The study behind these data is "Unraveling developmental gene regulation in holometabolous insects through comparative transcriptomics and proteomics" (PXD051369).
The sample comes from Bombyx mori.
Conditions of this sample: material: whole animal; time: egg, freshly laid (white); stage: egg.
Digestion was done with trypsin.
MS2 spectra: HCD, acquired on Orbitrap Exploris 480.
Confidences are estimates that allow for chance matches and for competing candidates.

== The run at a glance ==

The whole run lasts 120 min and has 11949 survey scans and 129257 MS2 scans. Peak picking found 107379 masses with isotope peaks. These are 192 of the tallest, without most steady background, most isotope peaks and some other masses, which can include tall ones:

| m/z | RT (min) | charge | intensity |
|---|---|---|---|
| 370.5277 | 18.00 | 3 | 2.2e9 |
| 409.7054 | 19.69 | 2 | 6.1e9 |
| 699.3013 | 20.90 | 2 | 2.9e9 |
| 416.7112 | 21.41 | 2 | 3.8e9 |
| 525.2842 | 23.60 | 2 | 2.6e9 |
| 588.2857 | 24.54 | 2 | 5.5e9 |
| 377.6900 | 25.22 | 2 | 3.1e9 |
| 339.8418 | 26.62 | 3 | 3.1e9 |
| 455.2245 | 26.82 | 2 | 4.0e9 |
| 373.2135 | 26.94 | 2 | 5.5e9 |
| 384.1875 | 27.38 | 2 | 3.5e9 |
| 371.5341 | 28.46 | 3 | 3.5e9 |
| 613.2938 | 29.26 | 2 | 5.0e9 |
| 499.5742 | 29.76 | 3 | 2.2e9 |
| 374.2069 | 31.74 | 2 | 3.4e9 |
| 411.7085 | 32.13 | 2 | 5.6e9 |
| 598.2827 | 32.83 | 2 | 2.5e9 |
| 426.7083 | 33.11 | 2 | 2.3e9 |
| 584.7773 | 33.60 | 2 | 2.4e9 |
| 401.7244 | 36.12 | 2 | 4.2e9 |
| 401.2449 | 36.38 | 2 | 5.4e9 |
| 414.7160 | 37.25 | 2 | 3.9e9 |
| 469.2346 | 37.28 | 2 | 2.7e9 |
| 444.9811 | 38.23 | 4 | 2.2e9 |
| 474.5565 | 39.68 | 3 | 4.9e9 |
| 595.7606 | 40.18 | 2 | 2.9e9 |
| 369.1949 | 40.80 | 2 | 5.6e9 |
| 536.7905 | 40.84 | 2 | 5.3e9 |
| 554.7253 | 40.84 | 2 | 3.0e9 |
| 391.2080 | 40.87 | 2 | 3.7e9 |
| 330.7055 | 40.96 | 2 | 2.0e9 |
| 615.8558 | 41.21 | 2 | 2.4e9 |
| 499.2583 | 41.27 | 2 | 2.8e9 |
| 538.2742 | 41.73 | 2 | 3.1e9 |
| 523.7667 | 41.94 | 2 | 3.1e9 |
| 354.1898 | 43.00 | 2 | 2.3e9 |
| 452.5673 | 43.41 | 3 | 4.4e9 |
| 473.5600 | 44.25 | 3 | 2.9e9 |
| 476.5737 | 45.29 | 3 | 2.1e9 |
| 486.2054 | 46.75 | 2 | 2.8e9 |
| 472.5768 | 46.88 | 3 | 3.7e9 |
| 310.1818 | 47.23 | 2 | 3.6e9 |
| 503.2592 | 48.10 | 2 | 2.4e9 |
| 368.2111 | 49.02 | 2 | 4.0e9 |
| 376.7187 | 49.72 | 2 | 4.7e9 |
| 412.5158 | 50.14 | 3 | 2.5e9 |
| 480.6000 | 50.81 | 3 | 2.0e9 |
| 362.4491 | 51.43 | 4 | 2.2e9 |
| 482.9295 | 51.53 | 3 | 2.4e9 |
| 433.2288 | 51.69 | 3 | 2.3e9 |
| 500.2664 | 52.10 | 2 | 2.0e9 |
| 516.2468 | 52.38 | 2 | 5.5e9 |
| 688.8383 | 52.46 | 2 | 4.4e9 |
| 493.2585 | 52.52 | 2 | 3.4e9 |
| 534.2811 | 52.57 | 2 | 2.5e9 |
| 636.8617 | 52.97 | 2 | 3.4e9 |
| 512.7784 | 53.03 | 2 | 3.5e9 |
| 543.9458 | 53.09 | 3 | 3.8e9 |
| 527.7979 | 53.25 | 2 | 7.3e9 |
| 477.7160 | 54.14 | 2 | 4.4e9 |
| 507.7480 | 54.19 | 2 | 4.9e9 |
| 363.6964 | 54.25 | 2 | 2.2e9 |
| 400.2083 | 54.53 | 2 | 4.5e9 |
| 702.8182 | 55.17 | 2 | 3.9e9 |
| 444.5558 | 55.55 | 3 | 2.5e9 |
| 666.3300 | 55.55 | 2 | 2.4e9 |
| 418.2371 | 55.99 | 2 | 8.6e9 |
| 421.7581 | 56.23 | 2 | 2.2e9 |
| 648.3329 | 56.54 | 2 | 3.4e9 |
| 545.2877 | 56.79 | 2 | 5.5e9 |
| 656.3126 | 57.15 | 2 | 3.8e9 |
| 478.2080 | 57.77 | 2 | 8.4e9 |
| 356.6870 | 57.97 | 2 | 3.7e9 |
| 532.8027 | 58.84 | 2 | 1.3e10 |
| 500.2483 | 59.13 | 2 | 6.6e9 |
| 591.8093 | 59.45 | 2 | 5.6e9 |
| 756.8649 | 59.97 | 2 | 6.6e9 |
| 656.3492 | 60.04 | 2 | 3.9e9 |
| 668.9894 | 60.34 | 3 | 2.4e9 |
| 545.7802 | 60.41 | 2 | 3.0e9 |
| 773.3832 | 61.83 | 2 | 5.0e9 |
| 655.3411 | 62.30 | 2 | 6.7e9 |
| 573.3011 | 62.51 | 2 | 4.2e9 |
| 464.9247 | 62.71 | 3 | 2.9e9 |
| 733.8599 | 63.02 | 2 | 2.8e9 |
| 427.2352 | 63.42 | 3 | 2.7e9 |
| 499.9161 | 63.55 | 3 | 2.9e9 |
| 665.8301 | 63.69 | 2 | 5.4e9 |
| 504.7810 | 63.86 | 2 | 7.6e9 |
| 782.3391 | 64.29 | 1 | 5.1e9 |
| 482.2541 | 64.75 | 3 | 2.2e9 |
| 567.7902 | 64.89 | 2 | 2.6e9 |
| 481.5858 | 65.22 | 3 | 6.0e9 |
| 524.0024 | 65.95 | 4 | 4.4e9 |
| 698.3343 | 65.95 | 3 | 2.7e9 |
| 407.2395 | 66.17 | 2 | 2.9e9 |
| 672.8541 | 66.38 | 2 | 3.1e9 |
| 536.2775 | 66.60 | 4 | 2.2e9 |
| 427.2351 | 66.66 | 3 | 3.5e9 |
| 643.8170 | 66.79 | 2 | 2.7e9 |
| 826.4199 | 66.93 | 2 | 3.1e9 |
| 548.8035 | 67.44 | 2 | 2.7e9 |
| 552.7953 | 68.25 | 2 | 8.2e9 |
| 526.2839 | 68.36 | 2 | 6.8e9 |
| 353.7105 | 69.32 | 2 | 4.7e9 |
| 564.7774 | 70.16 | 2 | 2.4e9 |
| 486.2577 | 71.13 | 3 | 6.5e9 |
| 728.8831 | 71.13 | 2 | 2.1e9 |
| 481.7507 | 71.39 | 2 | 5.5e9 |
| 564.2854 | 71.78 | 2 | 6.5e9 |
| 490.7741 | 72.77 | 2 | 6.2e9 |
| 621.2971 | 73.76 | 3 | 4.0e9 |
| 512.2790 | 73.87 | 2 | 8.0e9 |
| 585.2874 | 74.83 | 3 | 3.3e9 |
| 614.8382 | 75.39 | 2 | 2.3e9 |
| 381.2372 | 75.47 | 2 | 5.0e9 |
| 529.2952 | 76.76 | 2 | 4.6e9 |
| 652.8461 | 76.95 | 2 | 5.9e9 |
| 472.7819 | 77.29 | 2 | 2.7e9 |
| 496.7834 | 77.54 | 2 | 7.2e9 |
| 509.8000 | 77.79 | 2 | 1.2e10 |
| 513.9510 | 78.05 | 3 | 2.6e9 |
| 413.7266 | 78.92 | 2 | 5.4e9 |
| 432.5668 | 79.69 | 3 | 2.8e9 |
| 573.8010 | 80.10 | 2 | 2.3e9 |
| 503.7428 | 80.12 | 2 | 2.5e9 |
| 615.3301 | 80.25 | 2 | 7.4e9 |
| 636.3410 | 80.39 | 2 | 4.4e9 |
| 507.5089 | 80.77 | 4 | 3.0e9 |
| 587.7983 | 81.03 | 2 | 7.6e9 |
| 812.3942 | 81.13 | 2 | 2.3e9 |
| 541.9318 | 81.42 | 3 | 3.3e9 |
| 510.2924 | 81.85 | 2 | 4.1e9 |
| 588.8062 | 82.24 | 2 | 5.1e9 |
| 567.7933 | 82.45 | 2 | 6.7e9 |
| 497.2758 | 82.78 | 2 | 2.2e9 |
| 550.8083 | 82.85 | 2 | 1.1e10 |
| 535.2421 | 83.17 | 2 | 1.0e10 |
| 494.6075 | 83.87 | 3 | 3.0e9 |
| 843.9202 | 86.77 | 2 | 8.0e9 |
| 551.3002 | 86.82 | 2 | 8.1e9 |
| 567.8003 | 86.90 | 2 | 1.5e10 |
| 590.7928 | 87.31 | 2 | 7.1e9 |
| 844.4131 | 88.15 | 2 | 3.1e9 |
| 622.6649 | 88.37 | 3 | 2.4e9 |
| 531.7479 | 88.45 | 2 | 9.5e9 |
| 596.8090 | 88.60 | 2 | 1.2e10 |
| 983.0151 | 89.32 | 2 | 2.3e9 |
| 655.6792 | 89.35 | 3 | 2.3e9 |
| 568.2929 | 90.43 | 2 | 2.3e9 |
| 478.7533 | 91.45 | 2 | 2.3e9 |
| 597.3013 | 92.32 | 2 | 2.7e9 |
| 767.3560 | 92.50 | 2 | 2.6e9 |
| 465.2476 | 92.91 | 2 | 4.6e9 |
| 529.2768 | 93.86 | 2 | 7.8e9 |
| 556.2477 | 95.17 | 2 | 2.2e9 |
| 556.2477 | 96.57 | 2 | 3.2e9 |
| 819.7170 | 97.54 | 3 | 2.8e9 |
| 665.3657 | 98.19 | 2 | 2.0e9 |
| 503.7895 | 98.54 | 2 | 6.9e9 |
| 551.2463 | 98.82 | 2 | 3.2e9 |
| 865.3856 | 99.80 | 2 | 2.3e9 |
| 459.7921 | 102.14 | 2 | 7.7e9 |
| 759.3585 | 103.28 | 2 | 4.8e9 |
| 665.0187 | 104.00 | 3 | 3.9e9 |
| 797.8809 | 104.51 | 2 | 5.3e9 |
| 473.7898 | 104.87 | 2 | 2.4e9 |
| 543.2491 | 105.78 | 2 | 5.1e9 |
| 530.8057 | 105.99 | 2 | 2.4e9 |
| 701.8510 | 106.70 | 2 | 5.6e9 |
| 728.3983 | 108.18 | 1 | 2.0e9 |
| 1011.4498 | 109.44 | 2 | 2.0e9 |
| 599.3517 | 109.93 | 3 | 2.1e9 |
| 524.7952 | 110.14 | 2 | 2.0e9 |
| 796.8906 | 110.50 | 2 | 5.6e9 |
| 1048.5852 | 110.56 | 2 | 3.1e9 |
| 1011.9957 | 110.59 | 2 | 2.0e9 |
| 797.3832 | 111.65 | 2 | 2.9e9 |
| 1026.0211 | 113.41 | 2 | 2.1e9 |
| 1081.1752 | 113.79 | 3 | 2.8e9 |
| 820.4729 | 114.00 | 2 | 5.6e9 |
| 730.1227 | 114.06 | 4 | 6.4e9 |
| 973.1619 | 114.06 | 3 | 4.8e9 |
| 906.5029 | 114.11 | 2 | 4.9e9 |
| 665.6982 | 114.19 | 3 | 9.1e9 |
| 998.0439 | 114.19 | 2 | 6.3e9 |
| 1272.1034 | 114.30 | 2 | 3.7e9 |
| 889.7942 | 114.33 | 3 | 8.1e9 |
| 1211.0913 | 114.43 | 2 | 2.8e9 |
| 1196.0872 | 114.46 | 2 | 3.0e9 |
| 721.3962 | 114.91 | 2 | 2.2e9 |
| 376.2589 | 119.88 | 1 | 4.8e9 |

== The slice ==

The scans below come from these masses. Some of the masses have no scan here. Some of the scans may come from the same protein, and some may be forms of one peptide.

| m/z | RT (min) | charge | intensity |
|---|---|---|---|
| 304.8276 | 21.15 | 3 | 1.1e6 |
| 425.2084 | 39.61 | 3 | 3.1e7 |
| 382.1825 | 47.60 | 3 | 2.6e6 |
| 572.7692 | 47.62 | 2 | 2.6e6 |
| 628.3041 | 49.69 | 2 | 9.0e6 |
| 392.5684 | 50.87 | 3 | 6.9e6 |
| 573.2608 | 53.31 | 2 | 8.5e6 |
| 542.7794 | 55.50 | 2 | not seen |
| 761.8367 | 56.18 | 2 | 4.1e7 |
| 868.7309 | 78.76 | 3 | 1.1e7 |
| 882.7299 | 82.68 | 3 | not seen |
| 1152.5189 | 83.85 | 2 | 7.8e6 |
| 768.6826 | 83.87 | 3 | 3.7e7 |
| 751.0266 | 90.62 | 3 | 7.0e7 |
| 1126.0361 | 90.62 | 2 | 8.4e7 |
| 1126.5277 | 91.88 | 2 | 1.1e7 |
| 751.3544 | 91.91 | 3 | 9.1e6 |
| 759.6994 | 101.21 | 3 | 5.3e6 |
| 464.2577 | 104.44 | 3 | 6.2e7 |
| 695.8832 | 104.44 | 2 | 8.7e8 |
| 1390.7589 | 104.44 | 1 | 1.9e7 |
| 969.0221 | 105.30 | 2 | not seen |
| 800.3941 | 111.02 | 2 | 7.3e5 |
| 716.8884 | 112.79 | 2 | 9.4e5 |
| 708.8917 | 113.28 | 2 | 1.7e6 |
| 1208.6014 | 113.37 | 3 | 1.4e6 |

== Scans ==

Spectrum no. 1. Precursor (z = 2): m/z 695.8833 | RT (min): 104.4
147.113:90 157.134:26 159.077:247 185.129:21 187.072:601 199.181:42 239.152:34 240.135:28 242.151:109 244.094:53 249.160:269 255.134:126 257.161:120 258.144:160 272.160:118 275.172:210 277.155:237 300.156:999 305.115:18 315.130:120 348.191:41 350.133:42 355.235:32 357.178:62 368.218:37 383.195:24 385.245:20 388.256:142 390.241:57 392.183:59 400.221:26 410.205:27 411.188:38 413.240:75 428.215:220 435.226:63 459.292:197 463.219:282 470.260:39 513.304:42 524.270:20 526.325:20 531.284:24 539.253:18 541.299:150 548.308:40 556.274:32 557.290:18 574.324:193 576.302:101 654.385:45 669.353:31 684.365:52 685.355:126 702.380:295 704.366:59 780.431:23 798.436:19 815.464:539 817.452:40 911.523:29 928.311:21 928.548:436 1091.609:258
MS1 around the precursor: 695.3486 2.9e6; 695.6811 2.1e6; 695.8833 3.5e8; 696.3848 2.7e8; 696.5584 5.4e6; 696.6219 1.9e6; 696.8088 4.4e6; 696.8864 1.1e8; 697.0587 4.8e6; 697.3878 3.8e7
Match: DALYLIQDAIQK, 0.99
Peak identities: 147.113 (y1) | 157.134 (internal AL-28) | 159.077 (a2) | 185.129 (internal AL) | 187.072 (b2) | 242.151 (internal IQ) | 244.094 (internal QD) | 249.160 (internal LY-28) | 257.161 (y2-18) | 258.144 (y2-17) | 272.160 (a3) | 275.172 (y2) | 277.155 (internal LY) | 300.156 (b3) | 315.130 (internal QDA) | 348.191 (internal ALY) | 355.235 (internal LIQ) | 357.178 (internal IQD) | 388.256 (y3) | 390.241 (internal LYL) | 428.215 (internal IQDA) | 435.226 (a4) | 459.292 (y4) | 463.219 (b4) | 470.260 (internal LIQD) | 548.308 (a5) | 557.290 (y5-17) | 574.324 (y5) | 576.302 (b5) | 684.365 (y6-18) | 685.355 (y6-17) | 702.380 (y6) | 798.436 (y7-17) | 815.464 (y7) | 817.452 (b7) | 911.523 (y8-17) | 928.548 (y8) | 1091.609 (y9)

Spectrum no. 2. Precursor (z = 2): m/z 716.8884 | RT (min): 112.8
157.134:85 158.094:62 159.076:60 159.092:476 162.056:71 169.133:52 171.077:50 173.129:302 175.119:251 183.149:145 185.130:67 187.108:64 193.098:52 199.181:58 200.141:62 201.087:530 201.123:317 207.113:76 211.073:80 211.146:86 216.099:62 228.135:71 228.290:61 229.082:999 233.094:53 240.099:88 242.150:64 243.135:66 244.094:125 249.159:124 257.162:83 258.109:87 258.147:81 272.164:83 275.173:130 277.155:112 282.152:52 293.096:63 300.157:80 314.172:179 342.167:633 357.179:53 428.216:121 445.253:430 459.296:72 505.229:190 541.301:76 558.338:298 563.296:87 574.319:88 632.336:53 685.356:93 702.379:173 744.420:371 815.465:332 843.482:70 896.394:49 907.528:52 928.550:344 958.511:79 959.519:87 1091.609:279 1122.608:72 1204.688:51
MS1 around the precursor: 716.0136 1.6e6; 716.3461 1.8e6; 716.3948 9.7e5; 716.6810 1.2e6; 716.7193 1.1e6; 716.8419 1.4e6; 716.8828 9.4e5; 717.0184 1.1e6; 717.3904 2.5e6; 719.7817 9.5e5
Against scan 1, the neutral mass is about 42.01 Da heavier. Shared peaks include scan 1's y2, y4, y5, y6, y7, y8 and y9. Shifted by that mass: scan 1's b2 to 229.082, b3 to 342.167, b4 to 505.229.
Match: [Acetyl]-DALYLIQDAIQK, 0.85
Peak identities: 157.134 (internal AL-28) | 185.130 (internal AL) | 201.087 (a2) | 211.073 (b2-18) | 216.099 (internal QD-28) | 229.082 (b2) | 242.150 (internal IQ) | 244.094 (internal QD) | 249.159 (internal LY-28) | 257.162 (y2-18) | 258.147 (y2-17) | 275.173 (y2) | 277.155 (internal LY) | 300.157 (internal DAI) | 314.172 (a3) | 342.167 (b3) | 357.179 (internal IQD) | 428.216 (internal IQDA) | 459.296 (y4) | 505.229 (b4) | 574.319 (y5) | 685.356 (y6-17) | 702.379 (y6) | 815.465 (y7) | 928.550 (y8) | 1091.609 (y9) | 1204.688 (y10)

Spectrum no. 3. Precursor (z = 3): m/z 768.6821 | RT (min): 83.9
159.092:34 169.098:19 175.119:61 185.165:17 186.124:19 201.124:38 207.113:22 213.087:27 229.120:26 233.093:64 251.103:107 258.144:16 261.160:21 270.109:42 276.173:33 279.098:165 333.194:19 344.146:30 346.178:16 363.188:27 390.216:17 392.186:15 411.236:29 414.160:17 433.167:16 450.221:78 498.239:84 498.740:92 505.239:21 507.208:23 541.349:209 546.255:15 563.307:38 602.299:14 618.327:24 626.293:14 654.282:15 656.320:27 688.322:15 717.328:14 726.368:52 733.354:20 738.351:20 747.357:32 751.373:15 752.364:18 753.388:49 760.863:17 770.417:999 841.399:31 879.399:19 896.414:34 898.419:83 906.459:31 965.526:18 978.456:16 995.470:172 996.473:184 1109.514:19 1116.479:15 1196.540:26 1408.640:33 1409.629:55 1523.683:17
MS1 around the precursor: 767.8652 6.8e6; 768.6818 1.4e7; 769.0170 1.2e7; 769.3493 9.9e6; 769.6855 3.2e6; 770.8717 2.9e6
Match: YDLDFKNPDSNPGDYLSSEK, 0.99
Peak identities: 251.103 (a2) | 258.144 (y2-18) | 270.109 (internal PGD) | 279.098 (b2) | 344.146 (internal DLD) | 363.188 (y3) | 390.216 (internal FKN) | 392.186 (b3) | 414.160 (internal NPDS) | 450.221 (y4) | 498.239 (y9^2) | 498.740 (y9^2 13C) | 505.239 (internal DFKN) | 507.208 (b4) | 546.255 (y10-18^2) | 563.307 (y5) | 654.282 (b5) | 726.368 (y6) | 841.399 (y7) | 879.399 (b7-17) | 896.414 (b7) | 898.419 (y8) | 978.456 (y9-17) | 995.470 (y9) | 996.473 (y9 13C) | 1109.514 (y10) | 1196.540 (y11) | 1408.640 (y13)

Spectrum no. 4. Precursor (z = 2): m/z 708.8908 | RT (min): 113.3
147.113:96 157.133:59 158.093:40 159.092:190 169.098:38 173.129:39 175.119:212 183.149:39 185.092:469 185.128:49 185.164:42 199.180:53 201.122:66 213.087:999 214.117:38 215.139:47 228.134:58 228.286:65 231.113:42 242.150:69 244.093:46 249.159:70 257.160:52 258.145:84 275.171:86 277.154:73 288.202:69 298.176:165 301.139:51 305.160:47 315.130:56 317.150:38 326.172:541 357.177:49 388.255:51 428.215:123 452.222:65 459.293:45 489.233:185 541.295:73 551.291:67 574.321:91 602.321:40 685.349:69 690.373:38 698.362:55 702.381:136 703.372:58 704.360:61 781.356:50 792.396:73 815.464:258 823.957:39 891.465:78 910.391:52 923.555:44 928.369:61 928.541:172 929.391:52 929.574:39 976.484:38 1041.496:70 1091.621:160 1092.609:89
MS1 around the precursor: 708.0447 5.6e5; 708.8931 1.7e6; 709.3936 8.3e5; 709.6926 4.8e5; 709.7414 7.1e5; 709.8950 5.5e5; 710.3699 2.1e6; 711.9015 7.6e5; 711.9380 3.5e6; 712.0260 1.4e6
Relative to scan 1, this peptide measures about 26.02 Da heavier. Recurring here: that scan's y2, y3, y4, y5, y6, y7, y8 and y9. Moved by the same mass: that scan's b2 to 213.087, b3 to 326.172, b4 to 489.233, b5 to 602.321.
Match: [Delta:H(2)C(2)]-DALYLIQDAIQK, 0.90
Peak identities: 147.113 (y1) | 157.133 (internal AL-28) | 185.092 (a2) | 185.128 (internal AL) | 213.087 (b2) | 242.150 (internal IQ) | 244.093 (internal QD) | 249.159 (internal LY-28) | 257.160 (y2-18) | 258.145 (y2-17) | 275.171 (y2) | 277.154 (internal LY) | 298.176 (a3) | 315.130 (internal QDA) | 326.172 (b3) | 357.177 (internal IQD) | 388.255 (y3) | 428.215 (internal IQDA) | 459.293 (y4) | 489.233 (b4) | 574.321 (y5) | 602.321 (b5) | 685.349 (y6-17) | 702.381 (y6) | 815.464 (y7) | 928.541 (y8) | 1091.621 (y9)

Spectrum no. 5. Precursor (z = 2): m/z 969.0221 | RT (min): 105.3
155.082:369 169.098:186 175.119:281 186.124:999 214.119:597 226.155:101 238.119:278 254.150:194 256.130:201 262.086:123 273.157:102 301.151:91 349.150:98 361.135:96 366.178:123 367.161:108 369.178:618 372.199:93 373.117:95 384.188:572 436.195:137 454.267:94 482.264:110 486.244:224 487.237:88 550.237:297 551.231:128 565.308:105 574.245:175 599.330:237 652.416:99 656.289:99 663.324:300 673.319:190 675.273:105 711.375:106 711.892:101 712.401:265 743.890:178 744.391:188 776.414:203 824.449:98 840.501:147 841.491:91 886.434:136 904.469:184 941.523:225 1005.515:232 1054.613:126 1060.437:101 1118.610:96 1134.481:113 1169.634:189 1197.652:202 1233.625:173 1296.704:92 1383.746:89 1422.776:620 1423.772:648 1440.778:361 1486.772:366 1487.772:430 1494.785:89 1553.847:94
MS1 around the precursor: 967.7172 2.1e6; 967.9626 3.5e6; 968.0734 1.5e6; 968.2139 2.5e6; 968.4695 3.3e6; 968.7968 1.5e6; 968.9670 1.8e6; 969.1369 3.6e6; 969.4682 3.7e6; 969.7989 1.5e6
Match: [Acetyl]-VNQIGSVTESIDAHLLAK, 0.25
Peak identities: 238.119 (b2-18) | 256.130 (b2) | 366.178 (b3-18) | 367.161 (b3-17) | 384.188 (b3) | 599.330 (y11^2) | 652.416 (y6) | 711.892 (y14-18^2) | 1197.652 (y11) | 1296.704 (y12) | 1383.746 (y13) | 1422.776 (y14-18) | 1423.772 (y14-18 13C) | 1440.778 (y14) | 1553.847 (y15)

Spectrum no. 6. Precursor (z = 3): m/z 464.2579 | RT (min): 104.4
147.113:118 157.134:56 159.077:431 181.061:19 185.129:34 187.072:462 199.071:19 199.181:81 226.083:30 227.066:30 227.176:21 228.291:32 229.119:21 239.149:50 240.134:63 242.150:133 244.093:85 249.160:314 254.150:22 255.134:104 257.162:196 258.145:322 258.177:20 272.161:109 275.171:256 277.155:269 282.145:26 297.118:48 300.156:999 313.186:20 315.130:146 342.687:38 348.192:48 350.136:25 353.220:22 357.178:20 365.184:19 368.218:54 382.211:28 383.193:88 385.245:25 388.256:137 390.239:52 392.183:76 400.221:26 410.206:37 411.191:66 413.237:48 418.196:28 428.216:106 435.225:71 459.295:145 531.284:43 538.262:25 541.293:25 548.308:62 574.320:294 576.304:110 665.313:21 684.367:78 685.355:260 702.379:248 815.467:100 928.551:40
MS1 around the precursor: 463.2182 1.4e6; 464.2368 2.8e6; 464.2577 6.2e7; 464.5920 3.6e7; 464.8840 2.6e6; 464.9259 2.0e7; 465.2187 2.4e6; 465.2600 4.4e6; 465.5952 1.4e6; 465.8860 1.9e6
Same neutral mass as scan 1, in a different charge state and at about the same time. Recurring here: that scan's y1, y2, y3, y4, y5, y6, y7 and y8.
Match: DALYLIQDAIQK, 0.99
Peak identities: 147.113 (y1) | 157.134 (internal AL-28) | 159.077 (a2) | 185.129 (internal AL) | 187.072 (b2) | 199.181 (internal LI-28) | 227.176 (internal LI) | 242.150 (internal IQ) | 244.093 (internal QD) | 249.160 (internal LY-28) | 257.162 (y2-18) | 258.145 (y2-17) | 272.161 (a3) | 275.171 (y2) | 277.155 (internal LY) | 282.145 (b3-18) | 300.156 (b3) | 313.186 (internal AIQ) | 315.130 (internal QDA) | 342.687 (y6-18^2) | 348.192 (internal ALY) | 357.178 (internal IQD) | 388.256 (y3) | 390.239 (internal LYL) | 428.216 (internal IQDA) | 459.295 (y4) | 548.308 (a5) | 574.320 (y5) | 576.304 (b5) | 684.367 (y6-18) | 685.355 (y6-17) | 702.379 (y6) | 815.467 (y7) | 928.551 (y8)

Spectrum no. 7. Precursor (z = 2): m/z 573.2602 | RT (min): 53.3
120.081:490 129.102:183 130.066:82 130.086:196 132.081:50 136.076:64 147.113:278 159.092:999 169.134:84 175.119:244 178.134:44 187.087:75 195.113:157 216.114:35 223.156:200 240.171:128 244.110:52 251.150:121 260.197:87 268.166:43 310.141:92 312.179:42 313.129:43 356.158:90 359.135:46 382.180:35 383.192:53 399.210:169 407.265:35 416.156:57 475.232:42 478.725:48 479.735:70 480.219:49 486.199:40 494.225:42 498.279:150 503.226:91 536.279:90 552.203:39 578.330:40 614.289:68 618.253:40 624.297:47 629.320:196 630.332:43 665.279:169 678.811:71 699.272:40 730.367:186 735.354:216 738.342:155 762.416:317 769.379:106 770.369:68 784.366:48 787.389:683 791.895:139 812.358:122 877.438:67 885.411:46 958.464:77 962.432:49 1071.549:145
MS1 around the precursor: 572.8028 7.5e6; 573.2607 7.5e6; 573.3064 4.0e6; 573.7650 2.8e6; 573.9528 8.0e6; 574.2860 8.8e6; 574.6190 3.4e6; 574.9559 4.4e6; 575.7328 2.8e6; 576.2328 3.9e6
Match: N[Deamidated]GWGTMVSHR, 0.98
Peak identities: 159.092 (immonium W) | 175.119 (y1) | 312.179 (y2) | 359.135 (b3) | 382.180 (y3-17) | 399.210 (y3) | 416.156 (b4) | 478.725 (y8-17^2) | 498.279 (y4) | 629.320 (y5) | 730.367 (y6) | 769.379 (y7-18) | 770.369 (y7-17) | 787.389 (y7)

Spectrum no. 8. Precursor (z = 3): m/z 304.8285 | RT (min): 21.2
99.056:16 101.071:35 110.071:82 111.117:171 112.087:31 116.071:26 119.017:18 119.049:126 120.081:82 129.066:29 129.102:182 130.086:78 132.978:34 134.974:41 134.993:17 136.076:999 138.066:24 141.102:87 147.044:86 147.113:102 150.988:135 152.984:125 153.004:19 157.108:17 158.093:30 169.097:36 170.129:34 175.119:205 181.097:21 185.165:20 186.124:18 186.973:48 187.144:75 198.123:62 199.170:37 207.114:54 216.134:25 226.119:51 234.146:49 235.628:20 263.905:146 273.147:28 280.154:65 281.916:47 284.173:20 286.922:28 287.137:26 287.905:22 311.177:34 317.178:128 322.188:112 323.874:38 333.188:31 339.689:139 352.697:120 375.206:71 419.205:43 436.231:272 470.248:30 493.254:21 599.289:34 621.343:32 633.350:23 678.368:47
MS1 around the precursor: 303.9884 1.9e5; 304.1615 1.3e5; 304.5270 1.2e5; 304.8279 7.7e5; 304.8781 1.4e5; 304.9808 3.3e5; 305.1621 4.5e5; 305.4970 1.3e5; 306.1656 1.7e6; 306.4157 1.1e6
Match: YAGK[Carbamidomethyl]NFR, 0.75
Peak identities: 101.071 (internal AG-28) | 112.087 (immonium R-17) | 120.081 (immonium F) | 129.066 (internal AG) | 136.076 (immonium Y) | 157.108 (y1-18) | 158.093 (y1-17) | 175.119 (y1) | 207.114 (a2) | 311.177 (y4^2) | 322.188 (y2) | 339.689 (y5^2) | 375.206 (y6^2) | 419.205 (y3-17) | 436.231 (y3) | 621.343 (y4) | 678.368 (y5)

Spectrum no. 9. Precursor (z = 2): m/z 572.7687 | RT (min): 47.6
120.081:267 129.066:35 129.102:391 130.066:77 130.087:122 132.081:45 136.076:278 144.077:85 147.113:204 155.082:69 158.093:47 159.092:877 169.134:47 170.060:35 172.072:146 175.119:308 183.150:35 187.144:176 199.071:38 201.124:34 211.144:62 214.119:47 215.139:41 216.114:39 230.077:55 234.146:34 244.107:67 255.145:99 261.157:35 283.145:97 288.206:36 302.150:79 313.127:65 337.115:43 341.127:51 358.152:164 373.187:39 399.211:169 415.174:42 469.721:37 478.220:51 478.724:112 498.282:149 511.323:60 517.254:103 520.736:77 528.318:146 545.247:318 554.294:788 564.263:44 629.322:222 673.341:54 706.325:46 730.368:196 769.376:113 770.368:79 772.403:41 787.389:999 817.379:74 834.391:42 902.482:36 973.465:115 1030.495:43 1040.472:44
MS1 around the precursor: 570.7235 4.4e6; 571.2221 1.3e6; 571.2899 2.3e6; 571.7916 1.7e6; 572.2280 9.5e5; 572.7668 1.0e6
Compared with scan 7, the neutral mass is about 0.98 Da lighter. Recurring here: scan 7's y1, y3, y4, y5, y6 and y7. Moved by the same mass: that scan's b3 to 358.152, b4 to 415.174.
Match: NGWGTMVSHR, 0.99
Peak identities: 144.077 (a2) | 158.093 (y1-17) | 159.092 (immonium W) | 172.072 (b2) | 175.119 (y1) | 216.114 (internal GW-28) | 244.107 (internal GW) | 341.127 (b3-17) | 358.152 (b3) | 399.211 (y3) | 415.174 (b4) | 478.724 (y8-17^2) | 498.282 (y4) | 564.263 (precursor-17^2) | 629.322 (y5) | 730.368 (y6) | 769.376 (y7-18) | 770.368 (y7-17) | 787.389 (y7) | 973.465 (y8) | 1030.495 (y9)

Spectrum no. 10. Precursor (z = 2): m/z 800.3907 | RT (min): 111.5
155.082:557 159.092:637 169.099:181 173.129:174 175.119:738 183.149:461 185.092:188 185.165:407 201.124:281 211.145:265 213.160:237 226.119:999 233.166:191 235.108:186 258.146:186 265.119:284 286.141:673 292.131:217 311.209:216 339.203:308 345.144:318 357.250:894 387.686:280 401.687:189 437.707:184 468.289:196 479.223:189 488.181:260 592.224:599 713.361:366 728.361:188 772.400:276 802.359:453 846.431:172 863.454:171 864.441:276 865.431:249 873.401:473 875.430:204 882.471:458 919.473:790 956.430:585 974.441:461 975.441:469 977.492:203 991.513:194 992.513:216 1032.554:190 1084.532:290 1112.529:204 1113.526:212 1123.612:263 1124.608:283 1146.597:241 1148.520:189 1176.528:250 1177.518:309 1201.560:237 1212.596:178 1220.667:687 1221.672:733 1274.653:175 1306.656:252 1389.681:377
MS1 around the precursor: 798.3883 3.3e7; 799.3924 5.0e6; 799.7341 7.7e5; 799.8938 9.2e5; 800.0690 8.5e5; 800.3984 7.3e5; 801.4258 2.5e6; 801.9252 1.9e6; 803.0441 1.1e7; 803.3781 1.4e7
Match: [Carbamidomethyl]-IDIGMDVAASEFFK, 0.25 or ID[Carbamidomethyl]IGMDVAASEFFK, 0.10
Localization is not certain.
Peak identities (best match): 258.146 (a2) | 286.141 (b2) | 728.361 (y6) | 1201.560 (y11)

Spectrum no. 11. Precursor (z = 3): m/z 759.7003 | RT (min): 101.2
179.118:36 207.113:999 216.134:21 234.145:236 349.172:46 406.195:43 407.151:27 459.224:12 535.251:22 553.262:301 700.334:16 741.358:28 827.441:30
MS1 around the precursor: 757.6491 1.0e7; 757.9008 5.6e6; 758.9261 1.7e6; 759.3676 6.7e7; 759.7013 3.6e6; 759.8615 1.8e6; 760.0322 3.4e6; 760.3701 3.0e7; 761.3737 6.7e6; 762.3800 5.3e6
Match: [Delta:H(2)C(2)]-FGLDSTAVGDEGGFAPNIQNNK, 0.35
Peak identities: 459.224 (b4) | 700.334 (b7-18) | 827.441 (y7)

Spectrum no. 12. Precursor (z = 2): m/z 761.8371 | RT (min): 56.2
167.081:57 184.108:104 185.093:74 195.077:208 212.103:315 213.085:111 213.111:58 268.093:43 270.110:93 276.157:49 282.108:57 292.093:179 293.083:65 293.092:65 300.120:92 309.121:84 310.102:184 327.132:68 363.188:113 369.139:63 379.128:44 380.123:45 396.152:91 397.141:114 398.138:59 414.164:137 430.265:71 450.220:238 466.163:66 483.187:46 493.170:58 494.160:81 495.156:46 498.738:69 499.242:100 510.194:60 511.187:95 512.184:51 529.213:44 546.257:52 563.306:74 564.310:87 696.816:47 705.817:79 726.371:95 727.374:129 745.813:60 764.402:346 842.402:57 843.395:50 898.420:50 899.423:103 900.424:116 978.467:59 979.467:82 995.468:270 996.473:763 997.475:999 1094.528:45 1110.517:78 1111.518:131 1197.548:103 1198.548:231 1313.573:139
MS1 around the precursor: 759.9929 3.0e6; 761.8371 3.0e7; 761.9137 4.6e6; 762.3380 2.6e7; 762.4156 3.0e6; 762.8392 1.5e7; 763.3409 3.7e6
Compared with scan 3, this peptide measures about 781.36 Da lighter. The peaks in common include scan 3's y3, y4, y5, y6, y8 and y9.
Match: NPDSNPGDYLSSEK, 0.99
Peak identities: 184.108 (a2) | 195.077 (b2-17) | 212.103 (b2) | 270.110 (internal PGD) | 276.157 (y2) | 282.108 (internal PDS-18) | 300.120 (internal PDS) | 309.121 (b3-18) | 310.102 (b3-17) | 327.132 (b3) | 363.188 (y3) | 396.152 (b4-18) | 397.141 (b4-17) | 414.164 (b4) | 450.220 (y4) | 510.194 (b5-18) | 546.257 (y10-18^2) | 563.306 (y5) | 726.371 (y6) | 898.420 (y8) | 995.468 (y9)

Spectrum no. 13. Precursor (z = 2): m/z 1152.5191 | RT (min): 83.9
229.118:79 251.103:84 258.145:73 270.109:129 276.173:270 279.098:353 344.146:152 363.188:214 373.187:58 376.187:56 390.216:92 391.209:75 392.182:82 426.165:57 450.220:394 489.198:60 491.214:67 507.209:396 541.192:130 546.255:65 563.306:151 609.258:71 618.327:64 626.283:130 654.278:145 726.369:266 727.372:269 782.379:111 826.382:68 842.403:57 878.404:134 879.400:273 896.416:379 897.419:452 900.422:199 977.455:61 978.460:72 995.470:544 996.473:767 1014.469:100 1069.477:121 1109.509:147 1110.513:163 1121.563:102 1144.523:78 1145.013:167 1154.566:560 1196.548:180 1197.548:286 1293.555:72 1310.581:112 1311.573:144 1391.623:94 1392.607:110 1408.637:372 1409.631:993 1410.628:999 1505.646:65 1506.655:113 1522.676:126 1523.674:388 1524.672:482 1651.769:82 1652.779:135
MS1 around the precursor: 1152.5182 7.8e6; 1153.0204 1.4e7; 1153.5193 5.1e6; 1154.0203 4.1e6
Same neutral mass as scan 3, in a different charge state and at about the same time. The peaks in common include scan 3's y3, y4, y5, y6, y9, y10, y11 and y13.
Match: YDLDFKNPDSNPGDYLSSEK, 0.99
Peak identities: 251.103 (a2) | 258.145 (y2-18) | 270.109 (internal PGD) | 279.098 (b2) | 344.146 (internal DLD) | 363.188 (y3) | 376.187 (internal LDF) | 390.216 (internal FKN) | 392.182 (b3) | 450.220 (y4) | 489.198 (b4-18) | 491.214 (internal DLDF) | 507.209 (b4) | 546.255 (y10-18^2) | 563.306 (y5) | 626.283 (a5) | 654.278 (b5) | 726.369 (y6) | 782.379 (b6) | 878.404 (b7-18) | 896.416 (b7) | 977.455 (y9-18) | 978.460 (y9-18 13C) | 995.470 (y9) | 1109.509 (y10) | 1110.513 (y10 13C) | 1196.548 (y11) | 1293.555 (y12-18) | 1311.573 (y12) | 1408.637 (y13) | 1505.646 (y14-17) | 1506.655 (y14-17 13C) | 1522.676 (y14)

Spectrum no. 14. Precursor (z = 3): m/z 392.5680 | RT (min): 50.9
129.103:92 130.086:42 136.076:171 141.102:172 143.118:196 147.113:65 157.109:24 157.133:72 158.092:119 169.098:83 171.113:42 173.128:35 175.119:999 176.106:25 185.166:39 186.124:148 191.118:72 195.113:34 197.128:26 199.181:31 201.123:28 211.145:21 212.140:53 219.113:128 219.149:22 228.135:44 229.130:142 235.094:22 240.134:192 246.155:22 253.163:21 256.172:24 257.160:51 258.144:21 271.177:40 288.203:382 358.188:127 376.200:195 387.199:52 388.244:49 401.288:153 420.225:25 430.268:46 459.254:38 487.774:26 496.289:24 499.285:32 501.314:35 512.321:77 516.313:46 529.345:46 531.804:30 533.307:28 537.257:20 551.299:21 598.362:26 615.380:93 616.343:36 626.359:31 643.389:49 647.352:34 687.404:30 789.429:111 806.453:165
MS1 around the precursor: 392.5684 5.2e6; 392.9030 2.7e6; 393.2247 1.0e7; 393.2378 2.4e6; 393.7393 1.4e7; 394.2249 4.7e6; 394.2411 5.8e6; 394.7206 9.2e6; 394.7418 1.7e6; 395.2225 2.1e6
Match: LAK[Carbamidomethyl]YNQILR, 0.70 or [Carbamidomethyl]-LAKYNQILR, 0.05
Localization is not certain.
Peak identities (best match): 136.076 (immonium Y) | 157.109 (y1-18) | 157.133 (a2) | 158.092 (y1-17) | 175.119 (y1) | 257.160 (internal AK[Carbamidomethyl]) | 271.177 (y2-17) | 288.203 (y2) | 401.288 (y3) | 420.225 (internal AK[Carbamidomethyl]Y) | 487.774 (y7-17^2) | 496.289 (y7^2) | 512.321 (y4-17) | 529.345 (y4) | 531.804 (y8^2) | 533.307 (b4) | 626.359 (y5-17) | 643.389 (y5) | 647.352 (b5) | 789.429 (y6-17) | 806.453 (y6)

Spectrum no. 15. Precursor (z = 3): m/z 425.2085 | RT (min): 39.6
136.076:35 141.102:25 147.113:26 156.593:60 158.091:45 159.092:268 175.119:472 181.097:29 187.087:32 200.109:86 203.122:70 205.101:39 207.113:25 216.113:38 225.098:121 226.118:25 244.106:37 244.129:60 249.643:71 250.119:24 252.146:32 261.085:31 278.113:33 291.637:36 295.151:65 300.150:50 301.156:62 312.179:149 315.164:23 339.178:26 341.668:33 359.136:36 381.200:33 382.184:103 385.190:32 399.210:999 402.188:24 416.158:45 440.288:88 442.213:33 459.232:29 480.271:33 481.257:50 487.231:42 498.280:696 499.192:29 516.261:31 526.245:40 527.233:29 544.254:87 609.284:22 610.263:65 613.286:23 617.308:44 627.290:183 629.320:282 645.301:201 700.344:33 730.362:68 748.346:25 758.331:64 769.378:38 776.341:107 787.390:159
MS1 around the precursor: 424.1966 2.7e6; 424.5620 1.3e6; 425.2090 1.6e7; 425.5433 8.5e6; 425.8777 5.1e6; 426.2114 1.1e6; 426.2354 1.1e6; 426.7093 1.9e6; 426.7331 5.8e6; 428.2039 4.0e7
Compared with scan 7, the neutral mass is about 128.10 Da heavier. The peaks in common include that scan's y1, y2, y3, y4, y5, y6 and y7. Shifted by that mass: that scan's b3 to 487.231 (b4 here), b4 to 544.254 (b5 here).
Match: KN[Deamidated]GWGTMVSHR, 0.99
Peak identities: 156.593 (y2^2) | 158.091 (y1-17) | 159.092 (immonium W) | 175.119 (y1) | 200.109 (y3^2) | 216.113 (internal GW-28) | 225.098 (internal SH) | 226.118 (b2-18) | 244.106 (internal GW) | 244.129 (b2) | 249.643 (y4^2) | 295.151 (y2-17) | 312.179 (y2) | 315.164 (y5^2) | 359.136 (internal N[Deamidated]GW) | 381.200 (y3-18) | 382.184 (y3-17) | 385.190 (y7-18^2) | 399.210 (y3) | 416.158 (internal N[Deamidated]GWG) | 459.232 (a4) | 480.271 (y4-18) | 481.257 (y4-17) | 487.231 (b4) | 498.280 (y4) | 516.261 (a5) | 526.245 (b5-18) | 544.254 (b5) | 617.308 (a6) | 627.290 (b6-18) | 629.320 (y5) | 645.301 (b6) | 730.362 (y6) | 748.346 (a7) | 758.331 (b7-18) | 769.378 (y7-18) | 776.341 (b7) | 787.390 (y7)

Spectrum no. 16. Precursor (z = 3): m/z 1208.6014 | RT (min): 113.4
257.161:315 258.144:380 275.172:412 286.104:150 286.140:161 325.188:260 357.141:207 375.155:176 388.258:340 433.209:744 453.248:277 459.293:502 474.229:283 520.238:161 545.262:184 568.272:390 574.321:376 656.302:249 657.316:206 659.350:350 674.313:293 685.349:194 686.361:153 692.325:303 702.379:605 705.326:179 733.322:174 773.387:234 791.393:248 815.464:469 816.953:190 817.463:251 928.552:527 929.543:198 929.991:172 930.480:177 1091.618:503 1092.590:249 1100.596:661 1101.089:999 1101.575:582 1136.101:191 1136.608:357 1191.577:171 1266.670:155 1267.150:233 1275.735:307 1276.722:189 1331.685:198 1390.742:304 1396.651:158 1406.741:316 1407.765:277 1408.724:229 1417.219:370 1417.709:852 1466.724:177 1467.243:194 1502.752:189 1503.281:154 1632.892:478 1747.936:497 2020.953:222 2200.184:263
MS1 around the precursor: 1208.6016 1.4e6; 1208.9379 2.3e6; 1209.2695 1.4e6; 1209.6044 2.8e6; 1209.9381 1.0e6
Compared with scan 1, the neutral mass is about 2233.03 Da heavier. Shared peaks include scan 1's y2, y3, y4, y5, y6, y7, y8 and y9.
Match: FGLDSTAVGDEGGFAPNIQN[Deamidated]NKDALYLIQDAIQK, 0.85 or FGLDSTAVGDEGGFAPN[Deamidated]IQNNKDALYLIQDAIQK, 0.10
Localization is not certain.
Peak identities (best match): 257.161 (y2-18) | 258.144 (y2-17) | 275.172 (y2) | 286.140 (internal GLD) | 325.188 (internal PNI) | 375.155 (internal DSTA) | 388.258 (y3) | 433.209 (b4) | 453.248 (internal PNIQ) | 459.293 (y4) | 520.238 (b5) | 568.272 (internal PNIQN[Deamidated]) | 574.321 (y5) | 674.313 (b7-18) | 685.349 (y6-17) | 692.325 (b7) | 702.379 (y6) | 773.387 (b8-18) | 791.393 (b8) | 815.464 (y7) | 816.953 (y14^2) | 928.552 (y8) | 929.991 (y16-17^2) | 1091.618 (y9) | 1100.596 (y19^2) | 1101.089 (y19^2 13C) | 1136.101 (y20^2) | 1136.608 (y20^2 13C) | 1266.670 (y23^2) | 1275.735 (y11) | 1390.742 (y12) | 1396.651 (b27-17^2) | 1417.219 (y26^2) | 1417.709 (y26^2 13C) | 1466.724 (y27^2) | 1632.892 (y14) | 1747.936 (y15) | 2200.184 (y19)

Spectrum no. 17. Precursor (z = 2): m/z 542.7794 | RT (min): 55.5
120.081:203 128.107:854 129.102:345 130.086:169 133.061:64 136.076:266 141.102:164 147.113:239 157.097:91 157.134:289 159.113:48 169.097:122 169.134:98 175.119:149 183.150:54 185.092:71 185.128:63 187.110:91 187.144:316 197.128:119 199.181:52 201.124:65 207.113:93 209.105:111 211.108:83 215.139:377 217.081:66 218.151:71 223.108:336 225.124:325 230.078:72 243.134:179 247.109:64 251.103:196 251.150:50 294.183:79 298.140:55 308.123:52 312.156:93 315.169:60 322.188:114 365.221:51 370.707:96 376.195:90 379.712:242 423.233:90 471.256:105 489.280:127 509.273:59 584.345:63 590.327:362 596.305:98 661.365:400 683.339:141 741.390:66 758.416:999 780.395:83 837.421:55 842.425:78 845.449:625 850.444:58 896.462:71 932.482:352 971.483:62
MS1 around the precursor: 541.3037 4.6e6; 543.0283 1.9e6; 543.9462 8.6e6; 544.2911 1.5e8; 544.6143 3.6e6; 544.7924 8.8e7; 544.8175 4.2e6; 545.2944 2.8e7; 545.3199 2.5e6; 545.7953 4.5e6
Match: IEEELGVN[Ammonia-loss]AK, 0.75
Peak identities: 129.102 (y1-18) | 130.086 (y1-17) | 147.113 (y1) | 201.124 (y2-17) | 215.139 (a2) | 218.151 (y2) | 225.124 (b2-18) | 243.134 (b2) | 298.140 (y3-17) | 315.169 (y3) | 471.256 (y5) | 584.345 (y6) | 842.425 (y8) | 971.483 (y9)

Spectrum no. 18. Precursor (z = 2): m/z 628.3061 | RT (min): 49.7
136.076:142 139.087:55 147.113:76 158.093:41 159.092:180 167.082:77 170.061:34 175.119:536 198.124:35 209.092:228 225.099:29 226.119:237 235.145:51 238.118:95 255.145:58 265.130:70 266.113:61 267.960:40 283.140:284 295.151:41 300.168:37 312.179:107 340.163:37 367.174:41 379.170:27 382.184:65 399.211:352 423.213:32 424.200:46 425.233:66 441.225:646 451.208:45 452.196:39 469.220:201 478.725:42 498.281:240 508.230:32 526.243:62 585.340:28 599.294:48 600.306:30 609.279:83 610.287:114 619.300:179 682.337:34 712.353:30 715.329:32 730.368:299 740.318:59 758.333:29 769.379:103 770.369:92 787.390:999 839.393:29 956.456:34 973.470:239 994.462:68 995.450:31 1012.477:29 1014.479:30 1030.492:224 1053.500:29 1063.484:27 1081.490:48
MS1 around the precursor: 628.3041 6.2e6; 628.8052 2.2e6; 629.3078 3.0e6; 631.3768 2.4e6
Relative to scan 15, this peptide measures about 18.01 Da lighter. Shared peaks include that scan's y1, y2, y3, y4, y6 and y7. Moved by the same mass: scan 15's b2 to 226.119, b4 to 469.220, b5 to 526.243, b7 to 758.333.
Match: KN[Ammonia-loss]GWGTMVSHR, 0.50
Peak identities: 158.093 (y1-17) | 159.092 (immonium W) | 175.119 (y1) | 198.124 (a2) | 209.092 (b2-17) | 225.099 (internal SH) | 226.119 (b2) | 255.145 (a3) | 265.130 (b3-18) | 266.113 (b3-17) | 283.140 (b3) | 295.151 (y2-17) | 312.179 (y2) | 382.184 (y3-17) | 399.211 (y3) | 441.225 (a4) | 451.208 (b4-18) | 452.196 (b4-17) | 469.220 (b4) | 478.725 (y8-17^2) | 498.281 (y4) | 508.230 (b5-18) | 526.243 (b5) | 609.279 (b6-18) | 619.300 (precursor-18^2) | 712.353 (y6-18) | 730.368 (y6) | 740.318 (b7-18) | 758.333 (b7) | 769.379 (y7-18) | 770.369 (y7-17) | 787.390 (y7) | 839.393 (b8-18) | 973.470 (y8) | 1012.477 (y9-18) | 1030.492 (y9) | 1053.500 (a10) | 1063.484 (b10-18) | 1081.490 (b10)

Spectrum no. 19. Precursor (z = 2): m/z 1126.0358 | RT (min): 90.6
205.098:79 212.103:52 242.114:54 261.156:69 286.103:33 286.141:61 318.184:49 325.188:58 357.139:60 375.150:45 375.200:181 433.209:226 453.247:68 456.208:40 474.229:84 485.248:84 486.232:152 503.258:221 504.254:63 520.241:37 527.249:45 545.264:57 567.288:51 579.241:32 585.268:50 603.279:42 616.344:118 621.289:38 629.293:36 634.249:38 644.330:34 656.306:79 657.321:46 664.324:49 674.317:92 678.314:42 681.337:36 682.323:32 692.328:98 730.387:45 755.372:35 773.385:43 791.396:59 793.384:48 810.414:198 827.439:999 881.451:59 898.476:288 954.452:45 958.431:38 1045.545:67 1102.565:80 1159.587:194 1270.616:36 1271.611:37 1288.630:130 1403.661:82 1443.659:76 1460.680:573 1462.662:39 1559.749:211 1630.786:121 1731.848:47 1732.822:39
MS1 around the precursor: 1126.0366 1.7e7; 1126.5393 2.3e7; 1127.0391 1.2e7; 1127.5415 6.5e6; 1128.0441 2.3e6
Against scan 16, this peptide measures about 1372.73 Da lighter. Shared peaks include that scan's b4, b5, b7 and b8.
Match: FGLDSTAVGDEGGFAPNIQNNK, 0.99
Peak identities: 205.098 (b2) | 212.103 (internal PN) | 261.156 (y2) | 286.141 (internal GLD) | 318.184 (b3) | 325.188 (internal PNI) | 375.150 (internal DSTA) | 375.200 (y3) | 433.209 (b4) | 453.247 (internal PNIQ) | 485.248 (y4-18) | 486.232 (y4-17) | 503.258 (y4) | 520.241 (b5) | 567.288 (internal PNIQN) | 603.279 (b6-18) | 616.344 (y5) | 621.289 (b6) | 674.317 (b7-18) | 681.337 (internal PNIQNN) | 692.328 (b7) | 730.387 (y6) | 773.385 (b8-18) | 791.396 (b8) | 810.414 (y7-17) | 827.439 (y7) | 881.451 (y8-17) | 898.476 (y8) | 1045.545 (y9) | 1102.565 (y10) | 1159.587 (y11) | 1270.616 (y12-18) | 1271.611 (y12-17) | 1288.630 (y12) | 1403.661 (y13) | 1443.659 (y14-17) | 1460.680 (y14) | 1559.749 (y15) | 1630.786 (y16) | 1731.848 (y17)

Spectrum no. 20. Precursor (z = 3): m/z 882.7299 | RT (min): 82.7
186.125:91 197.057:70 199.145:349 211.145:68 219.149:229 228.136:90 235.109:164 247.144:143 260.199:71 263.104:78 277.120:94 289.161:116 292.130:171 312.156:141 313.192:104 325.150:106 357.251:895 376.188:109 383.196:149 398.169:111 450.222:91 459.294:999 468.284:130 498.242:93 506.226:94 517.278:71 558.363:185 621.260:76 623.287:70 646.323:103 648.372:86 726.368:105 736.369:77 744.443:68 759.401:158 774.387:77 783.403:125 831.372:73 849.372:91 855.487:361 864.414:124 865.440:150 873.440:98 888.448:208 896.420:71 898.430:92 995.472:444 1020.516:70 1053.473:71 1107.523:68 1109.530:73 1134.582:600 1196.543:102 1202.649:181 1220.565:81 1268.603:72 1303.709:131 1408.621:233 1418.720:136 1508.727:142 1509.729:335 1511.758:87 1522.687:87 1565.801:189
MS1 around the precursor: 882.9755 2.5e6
Against scan 3, this peptide measures about 342.14 Da heavier. Shared peaks include that scan's y4, y6, y8, y9, y9^2, y10, y11 and y13.
Match: [Acetyl]-DGKYDLDFKNPDSNPGDYLSSEK, 0.55 or DGK[Acetyl]YDLDFKNPDSNPGDYLSSEK, 0.20
Localization is not certain.
Peak identities (best match): 197.057 (b2-18) | 325.150 (b3-18) | 450.222 (y4) | 498.242 (y9^2) | 506.226 (b4) | 621.260 (b5) | 726.368 (y6) | 831.372 (b7-18) | 849.372 (b7) | 898.430 (y8) | 995.472 (y9) | 1107.523 (b9-17) | 1109.530 (y10) | 1196.543 (y11) | 1220.565 (b10-18) | 1408.621 (y13) | 1522.687 (y14)

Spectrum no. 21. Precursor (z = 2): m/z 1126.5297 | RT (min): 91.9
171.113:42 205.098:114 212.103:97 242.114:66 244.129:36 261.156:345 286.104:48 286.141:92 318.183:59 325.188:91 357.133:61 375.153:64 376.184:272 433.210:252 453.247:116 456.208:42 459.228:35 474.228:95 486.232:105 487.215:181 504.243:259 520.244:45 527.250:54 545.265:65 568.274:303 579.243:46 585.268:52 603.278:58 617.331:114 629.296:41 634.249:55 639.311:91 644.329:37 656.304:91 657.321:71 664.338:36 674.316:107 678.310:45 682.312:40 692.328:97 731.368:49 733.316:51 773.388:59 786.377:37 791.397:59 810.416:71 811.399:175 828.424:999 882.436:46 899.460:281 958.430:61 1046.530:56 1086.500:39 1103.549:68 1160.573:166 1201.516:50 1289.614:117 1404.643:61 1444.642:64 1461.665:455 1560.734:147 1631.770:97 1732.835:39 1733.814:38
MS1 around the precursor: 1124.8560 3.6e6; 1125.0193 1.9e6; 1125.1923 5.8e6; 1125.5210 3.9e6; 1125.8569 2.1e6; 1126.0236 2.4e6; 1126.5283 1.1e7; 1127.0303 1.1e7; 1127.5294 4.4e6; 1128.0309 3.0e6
Against scan 19, the neutral mass is about 0.99 Da heavier. Shared peaks include scan 19's b2, b3, b4, b5, b7, b8 and y2. Moved by the same mass: scan 19's y3 to 376.184, y4 to 504.243, y5 to 617.331, y6 to 731.368, y7 to 828.424.
Match: FGLDSTAVGDEGGFAPNIQN[Deamidated]NK, 0.95
Peak identities: 171.113 (internal GL) | 205.098 (b2) | 212.103 (internal PN) | 244.129 (y2-17) | 261.156 (y2) | 286.141 (internal GLD) | 318.183 (b3) | 325.188 (internal PNI) | 375.153 (internal DSTA) | 376.184 (y3) | 433.210 (b4) | 453.247 (internal PNIQ) | 486.232 (y4-18) | 487.215 (y4-17) | 504.243 (y4) | 520.244 (b5) | 568.274 (internal PNIQN[Deamidated]) | 603.278 (b6-18) | 617.331 (y5) | 674.316 (b7-18) | 692.328 (b7) | 731.368 (y6) | 773.388 (b8-18) | 791.397 (b8) | 811.399 (y7-17) | 828.424 (y7) | 882.436 (y8-17) | 899.460 (y8) | 1046.530 (y9) | 1103.549 (y10) | 1160.573 (y11) | 1289.614 (y12) | 1404.643 (y13) | 1444.642 (y14-17) | 1461.665 (y14) | 1560.734 (y15) | 1631.770 (y16)

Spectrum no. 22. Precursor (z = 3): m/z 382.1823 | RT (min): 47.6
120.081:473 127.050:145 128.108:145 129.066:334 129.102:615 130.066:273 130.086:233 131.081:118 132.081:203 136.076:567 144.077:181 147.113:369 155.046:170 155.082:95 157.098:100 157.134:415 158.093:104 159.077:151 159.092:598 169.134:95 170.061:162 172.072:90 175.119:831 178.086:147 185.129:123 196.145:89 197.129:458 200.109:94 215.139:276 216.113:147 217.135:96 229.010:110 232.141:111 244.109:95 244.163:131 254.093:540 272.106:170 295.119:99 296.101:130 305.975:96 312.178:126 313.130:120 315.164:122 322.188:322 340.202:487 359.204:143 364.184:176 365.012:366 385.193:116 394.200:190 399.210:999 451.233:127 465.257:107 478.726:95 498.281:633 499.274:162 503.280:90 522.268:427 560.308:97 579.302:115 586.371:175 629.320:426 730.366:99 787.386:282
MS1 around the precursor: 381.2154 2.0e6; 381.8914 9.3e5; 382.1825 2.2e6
The same neutral mass as scan 9, in a different charge state and at about the same time. Recurring here: that scan's b2, y1, y3, y4, y5, y6 and y7.
Match: NGWGTMVSHR, 0.99
Peak identities: 144.077 (a2) | 155.046 (b2-17) | 158.093 (y1-17) | 159.092 (immonium W) | 172.072 (b2) | 175.119 (y1) | 200.109 (y3^2) | 312.178 (y2) | 315.164 (y5^2) | 385.193 (y7-18^2) | 394.200 (y7^2) | 399.210 (y3) | 478.726 (y8-17^2) | 498.281 (y4) | 629.320 (y5) | 730.366 (y6) | 787.386 (y7)

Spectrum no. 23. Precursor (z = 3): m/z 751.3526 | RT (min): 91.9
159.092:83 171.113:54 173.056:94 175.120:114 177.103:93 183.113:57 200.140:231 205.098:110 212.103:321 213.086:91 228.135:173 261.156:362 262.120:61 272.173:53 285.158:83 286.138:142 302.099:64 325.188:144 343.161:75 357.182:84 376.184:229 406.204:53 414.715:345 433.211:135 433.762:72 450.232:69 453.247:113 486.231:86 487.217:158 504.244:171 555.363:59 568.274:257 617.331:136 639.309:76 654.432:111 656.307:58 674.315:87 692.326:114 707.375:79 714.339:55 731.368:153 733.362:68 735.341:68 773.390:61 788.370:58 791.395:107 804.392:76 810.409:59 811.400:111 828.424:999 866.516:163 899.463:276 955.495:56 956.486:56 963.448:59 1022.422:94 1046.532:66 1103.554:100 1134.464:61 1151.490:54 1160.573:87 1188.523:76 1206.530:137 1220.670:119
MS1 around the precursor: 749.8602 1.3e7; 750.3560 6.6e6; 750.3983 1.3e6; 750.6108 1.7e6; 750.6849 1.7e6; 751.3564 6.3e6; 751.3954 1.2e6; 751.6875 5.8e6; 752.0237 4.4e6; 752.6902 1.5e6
The same neutral mass as scan 21, in a different charge state and at about the same time. The peaks in common include that scan's y4, y5, y6, y7, y8, y9, y10 and y11.
Match: FGLDSTAVGDEGGFAPNIQN[Deamidated]NK, 0.90 or FGLDSTAVGDEGGFAPNIQNN[Deamidated]K, 0.05
Localization is not certain.
Peak identities (best match): 171.113 (internal GL) | 173.056 (internal GD) | 177.103 (a2) | 200.140 (internal NI-28) | 205.098 (b2) | 212.103 (internal PN) | 228.135 (internal NI) | 261.156 (y2) | 262.120 (internal GGF) | 302.099 (internal GDE) | 325.188 (internal PNI) | 343.161 (internal AVGD) | 376.184 (y3) | 406.204 (y7-17^2) | 414.715 (y7^2) | 433.211 (b4) | 450.232 (y8^2) | 453.247 (internal PNIQ) | 486.231 (y4-18) | 487.217 (y4-17) | 504.244 (y4) | 568.274 (internal PNIQN[Deamidated]) | 617.331 (y5) | 674.315 (b7-18) | 692.326 (b7) | 714.339 (y6-17) | 731.368 (y6) | 773.390 (b8-18) | 791.395 (b8) | 811.400 (y7-17) | 828.424 (y7) | 899.463 (y8) | 963.448 (b10) | 1046.532 (y9) | 1103.554 (y10) | 1160.573 (y11) | 1188.523 (b13-18) | 1206.530 (b13)

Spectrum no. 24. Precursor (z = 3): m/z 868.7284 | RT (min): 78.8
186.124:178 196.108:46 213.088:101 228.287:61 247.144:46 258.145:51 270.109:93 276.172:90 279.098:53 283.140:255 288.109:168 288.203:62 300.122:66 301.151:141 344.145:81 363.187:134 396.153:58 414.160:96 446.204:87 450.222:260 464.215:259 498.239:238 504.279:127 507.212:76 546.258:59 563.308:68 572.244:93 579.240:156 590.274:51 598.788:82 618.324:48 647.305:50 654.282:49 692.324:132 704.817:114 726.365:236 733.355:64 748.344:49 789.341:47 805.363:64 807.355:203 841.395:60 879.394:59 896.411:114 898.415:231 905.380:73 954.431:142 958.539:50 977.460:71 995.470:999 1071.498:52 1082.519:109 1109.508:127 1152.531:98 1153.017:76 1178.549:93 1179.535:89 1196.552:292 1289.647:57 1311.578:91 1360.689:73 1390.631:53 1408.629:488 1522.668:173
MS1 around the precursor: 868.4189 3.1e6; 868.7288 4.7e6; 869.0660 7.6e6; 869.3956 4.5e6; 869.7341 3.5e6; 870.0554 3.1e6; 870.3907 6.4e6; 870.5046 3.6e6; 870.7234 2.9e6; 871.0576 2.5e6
Compared with scan 3, the neutral mass is about 300.14 Da heavier. Shared peaks include scan 3's y4, y5, y6, y7, y8, y9, y9^2 and y10. Shifted by that mass: scan 3's b2 to 579.240 (b5 here), b3 to 692.324 (b6 here), b4 to 807.355 (b7 here), b5 to 954.431 (b8 here), b7 to 1196.552 (b10 here).
Match: DGKYDLDFKNPDSNPGDYLSSEK, 0.99
Peak identities: 186.124 (internal GK) | 213.088 (internal PD) | 258.145 (y2-18) | 270.109 (internal PGD) | 276.172 (internal FK) | 279.098 (internal YD) | 283.140 (b3-18) | 300.122 (internal PDS) | 301.151 (b3) | 344.145 (internal DLD) | 363.187 (y3) | 414.160 (internal NPDS) | 446.204 (b4-18) | 450.222 (y4) | 464.215 (b4) | 498.239 (y9^2) | 504.279 (internal LDFK) | 507.212 (internal YDLD) | 546.258 (y10-18^2) | 563.308 (y5) | 579.240 (b5) | 590.274 (b10-17^2) | 598.788 (b10^2) | 647.305 (b11^2) | 692.324 (b6) | 704.817 (b12^2) | 726.365 (y6) | 748.344 (b13^2) | 789.341 (b7-18) | 805.363 (b14^2) | 807.355 (b7) | 841.395 (y7) | 898.415 (y8) | 954.431 (b8) | 977.460 (y9-18) | 995.470 (y9) | 1082.519 (b9) | 1109.508 (y10) | 1152.531 (y20^2) | 1178.549 (b10-18) | 1179.535 (b10-17) | 1196.552 (b10) | 1311.578 (y12) | 1390.631 (b12-18) | 1408.629 (b12) | 1522.668 (y14)

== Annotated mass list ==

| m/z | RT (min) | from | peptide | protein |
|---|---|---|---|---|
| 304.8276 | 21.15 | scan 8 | YAGK[Carbamidomethyl]NFR (uncertain) | Enolase (A1YQ87), if the peptide is right |
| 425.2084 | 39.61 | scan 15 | KN[Deamidated]GWGTMVSHR | Enolase (A1YQ87) |
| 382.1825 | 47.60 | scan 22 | NGWGTMVSHR | Enolase (A1YQ87) |
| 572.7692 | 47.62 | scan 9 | NGWGTMVSHR | Enolase (A1YQ87) |
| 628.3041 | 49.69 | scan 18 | KN[Ammonia-loss]GWGTMVSHR (uncertain) | Enolase (A1YQ87), if the peptide is right |
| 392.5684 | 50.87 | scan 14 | LAK[Carbamidomethyl]YNQILR (uncertain) | Enolase (A1YQ87), if the peptide is right |
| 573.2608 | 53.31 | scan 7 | N[Deamidated]GWGTMVSHR | Enolase (A1YQ87) |
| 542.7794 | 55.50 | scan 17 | IEEELGVN[Ammonia-loss]AK (uncertain) | Enolase (A1YQ87), if the peptide is right |
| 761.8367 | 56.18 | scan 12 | NPDSNPGDYLSSEK | Enolase (A1YQ87) |
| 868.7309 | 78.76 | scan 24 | DGKYDLDFKNPDSNPGDYLSSEK | Enolase (A1YQ87) |
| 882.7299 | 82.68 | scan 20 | [Acetyl]-DGKYDLDFKNPDSNPGDYLSSEK (uncertain) | Enolase (A1YQ87), if the peptide is right |
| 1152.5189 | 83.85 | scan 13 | YDLDFKNPDSNPGDYLSSEK | Enolase (A1YQ87) |
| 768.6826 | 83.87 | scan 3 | YDLDFKNPDSNPGDYLSSEK | Enolase (A1YQ87) |
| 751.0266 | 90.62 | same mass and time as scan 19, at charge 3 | FGLDSTAVGDEGGFAPNIQNNK | Enolase (A1YQ87) |
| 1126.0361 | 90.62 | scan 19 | FGLDSTAVGDEGGFAPNIQNNK | Enolase (A1YQ87) |
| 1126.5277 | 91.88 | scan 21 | FGLDSTAVGDEGGFAPNIQN[Deamidated]NK | Enolase (A1YQ87) |
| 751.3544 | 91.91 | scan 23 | FGLDSTAVGDEGGFAPNIQN[Deamidated]NK (site uncertain) | Enolase (A1YQ87) |
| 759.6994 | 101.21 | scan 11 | [Delta:H(2)C(2)]-FGLDSTAVGDEGGFAPNIQNNK (only a guess) | Enolase (A1YQ87), if the peptide is right |
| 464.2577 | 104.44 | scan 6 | DALYLIQDAIQK | Enolase (A1YQ87) |
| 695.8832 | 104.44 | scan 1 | DALYLIQDAIQK | Enolase (A1YQ87) |
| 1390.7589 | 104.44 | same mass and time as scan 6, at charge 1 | DALYLIQDAIQK | Enolase (A1YQ87) |
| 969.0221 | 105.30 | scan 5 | [Acetyl]-VNQIGSVTESIDAHLLAK (only a guess) | Enolase (A1YQ87), if the peptide is right |
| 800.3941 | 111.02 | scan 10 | [Carbamidomethyl]-IDIGMDVAASEFFK (only a guess) | Enolase (A1YQ87), if the peptide is right |
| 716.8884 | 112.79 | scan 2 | [Acetyl]-DALYLIQDAIQK | Enolase (A1YQ87) |
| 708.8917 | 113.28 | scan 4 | [Delta:H(2)C(2)]-DALYLIQDAIQK | Enolase (A1YQ87) |
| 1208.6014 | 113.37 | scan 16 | FGLDSTAVGDEGGFAPNIQN[Deamidated]NKDALYLIQDAIQK (site uncertain) | Enolase (A1YQ87) |

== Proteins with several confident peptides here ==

- Scans 1, 2, 3, 4, 6, 7, 9, 12, 13, 15, 16, 19, 21, 22, 23 and 24: 8 peptides of Enolase (100037426, A1YQ87). These scans cover residues 200-233, 254-276 and 363-373 of its 433 residues. Scans 5, 8, 10, 11, 14, 17, 18 and 20 may belong here too.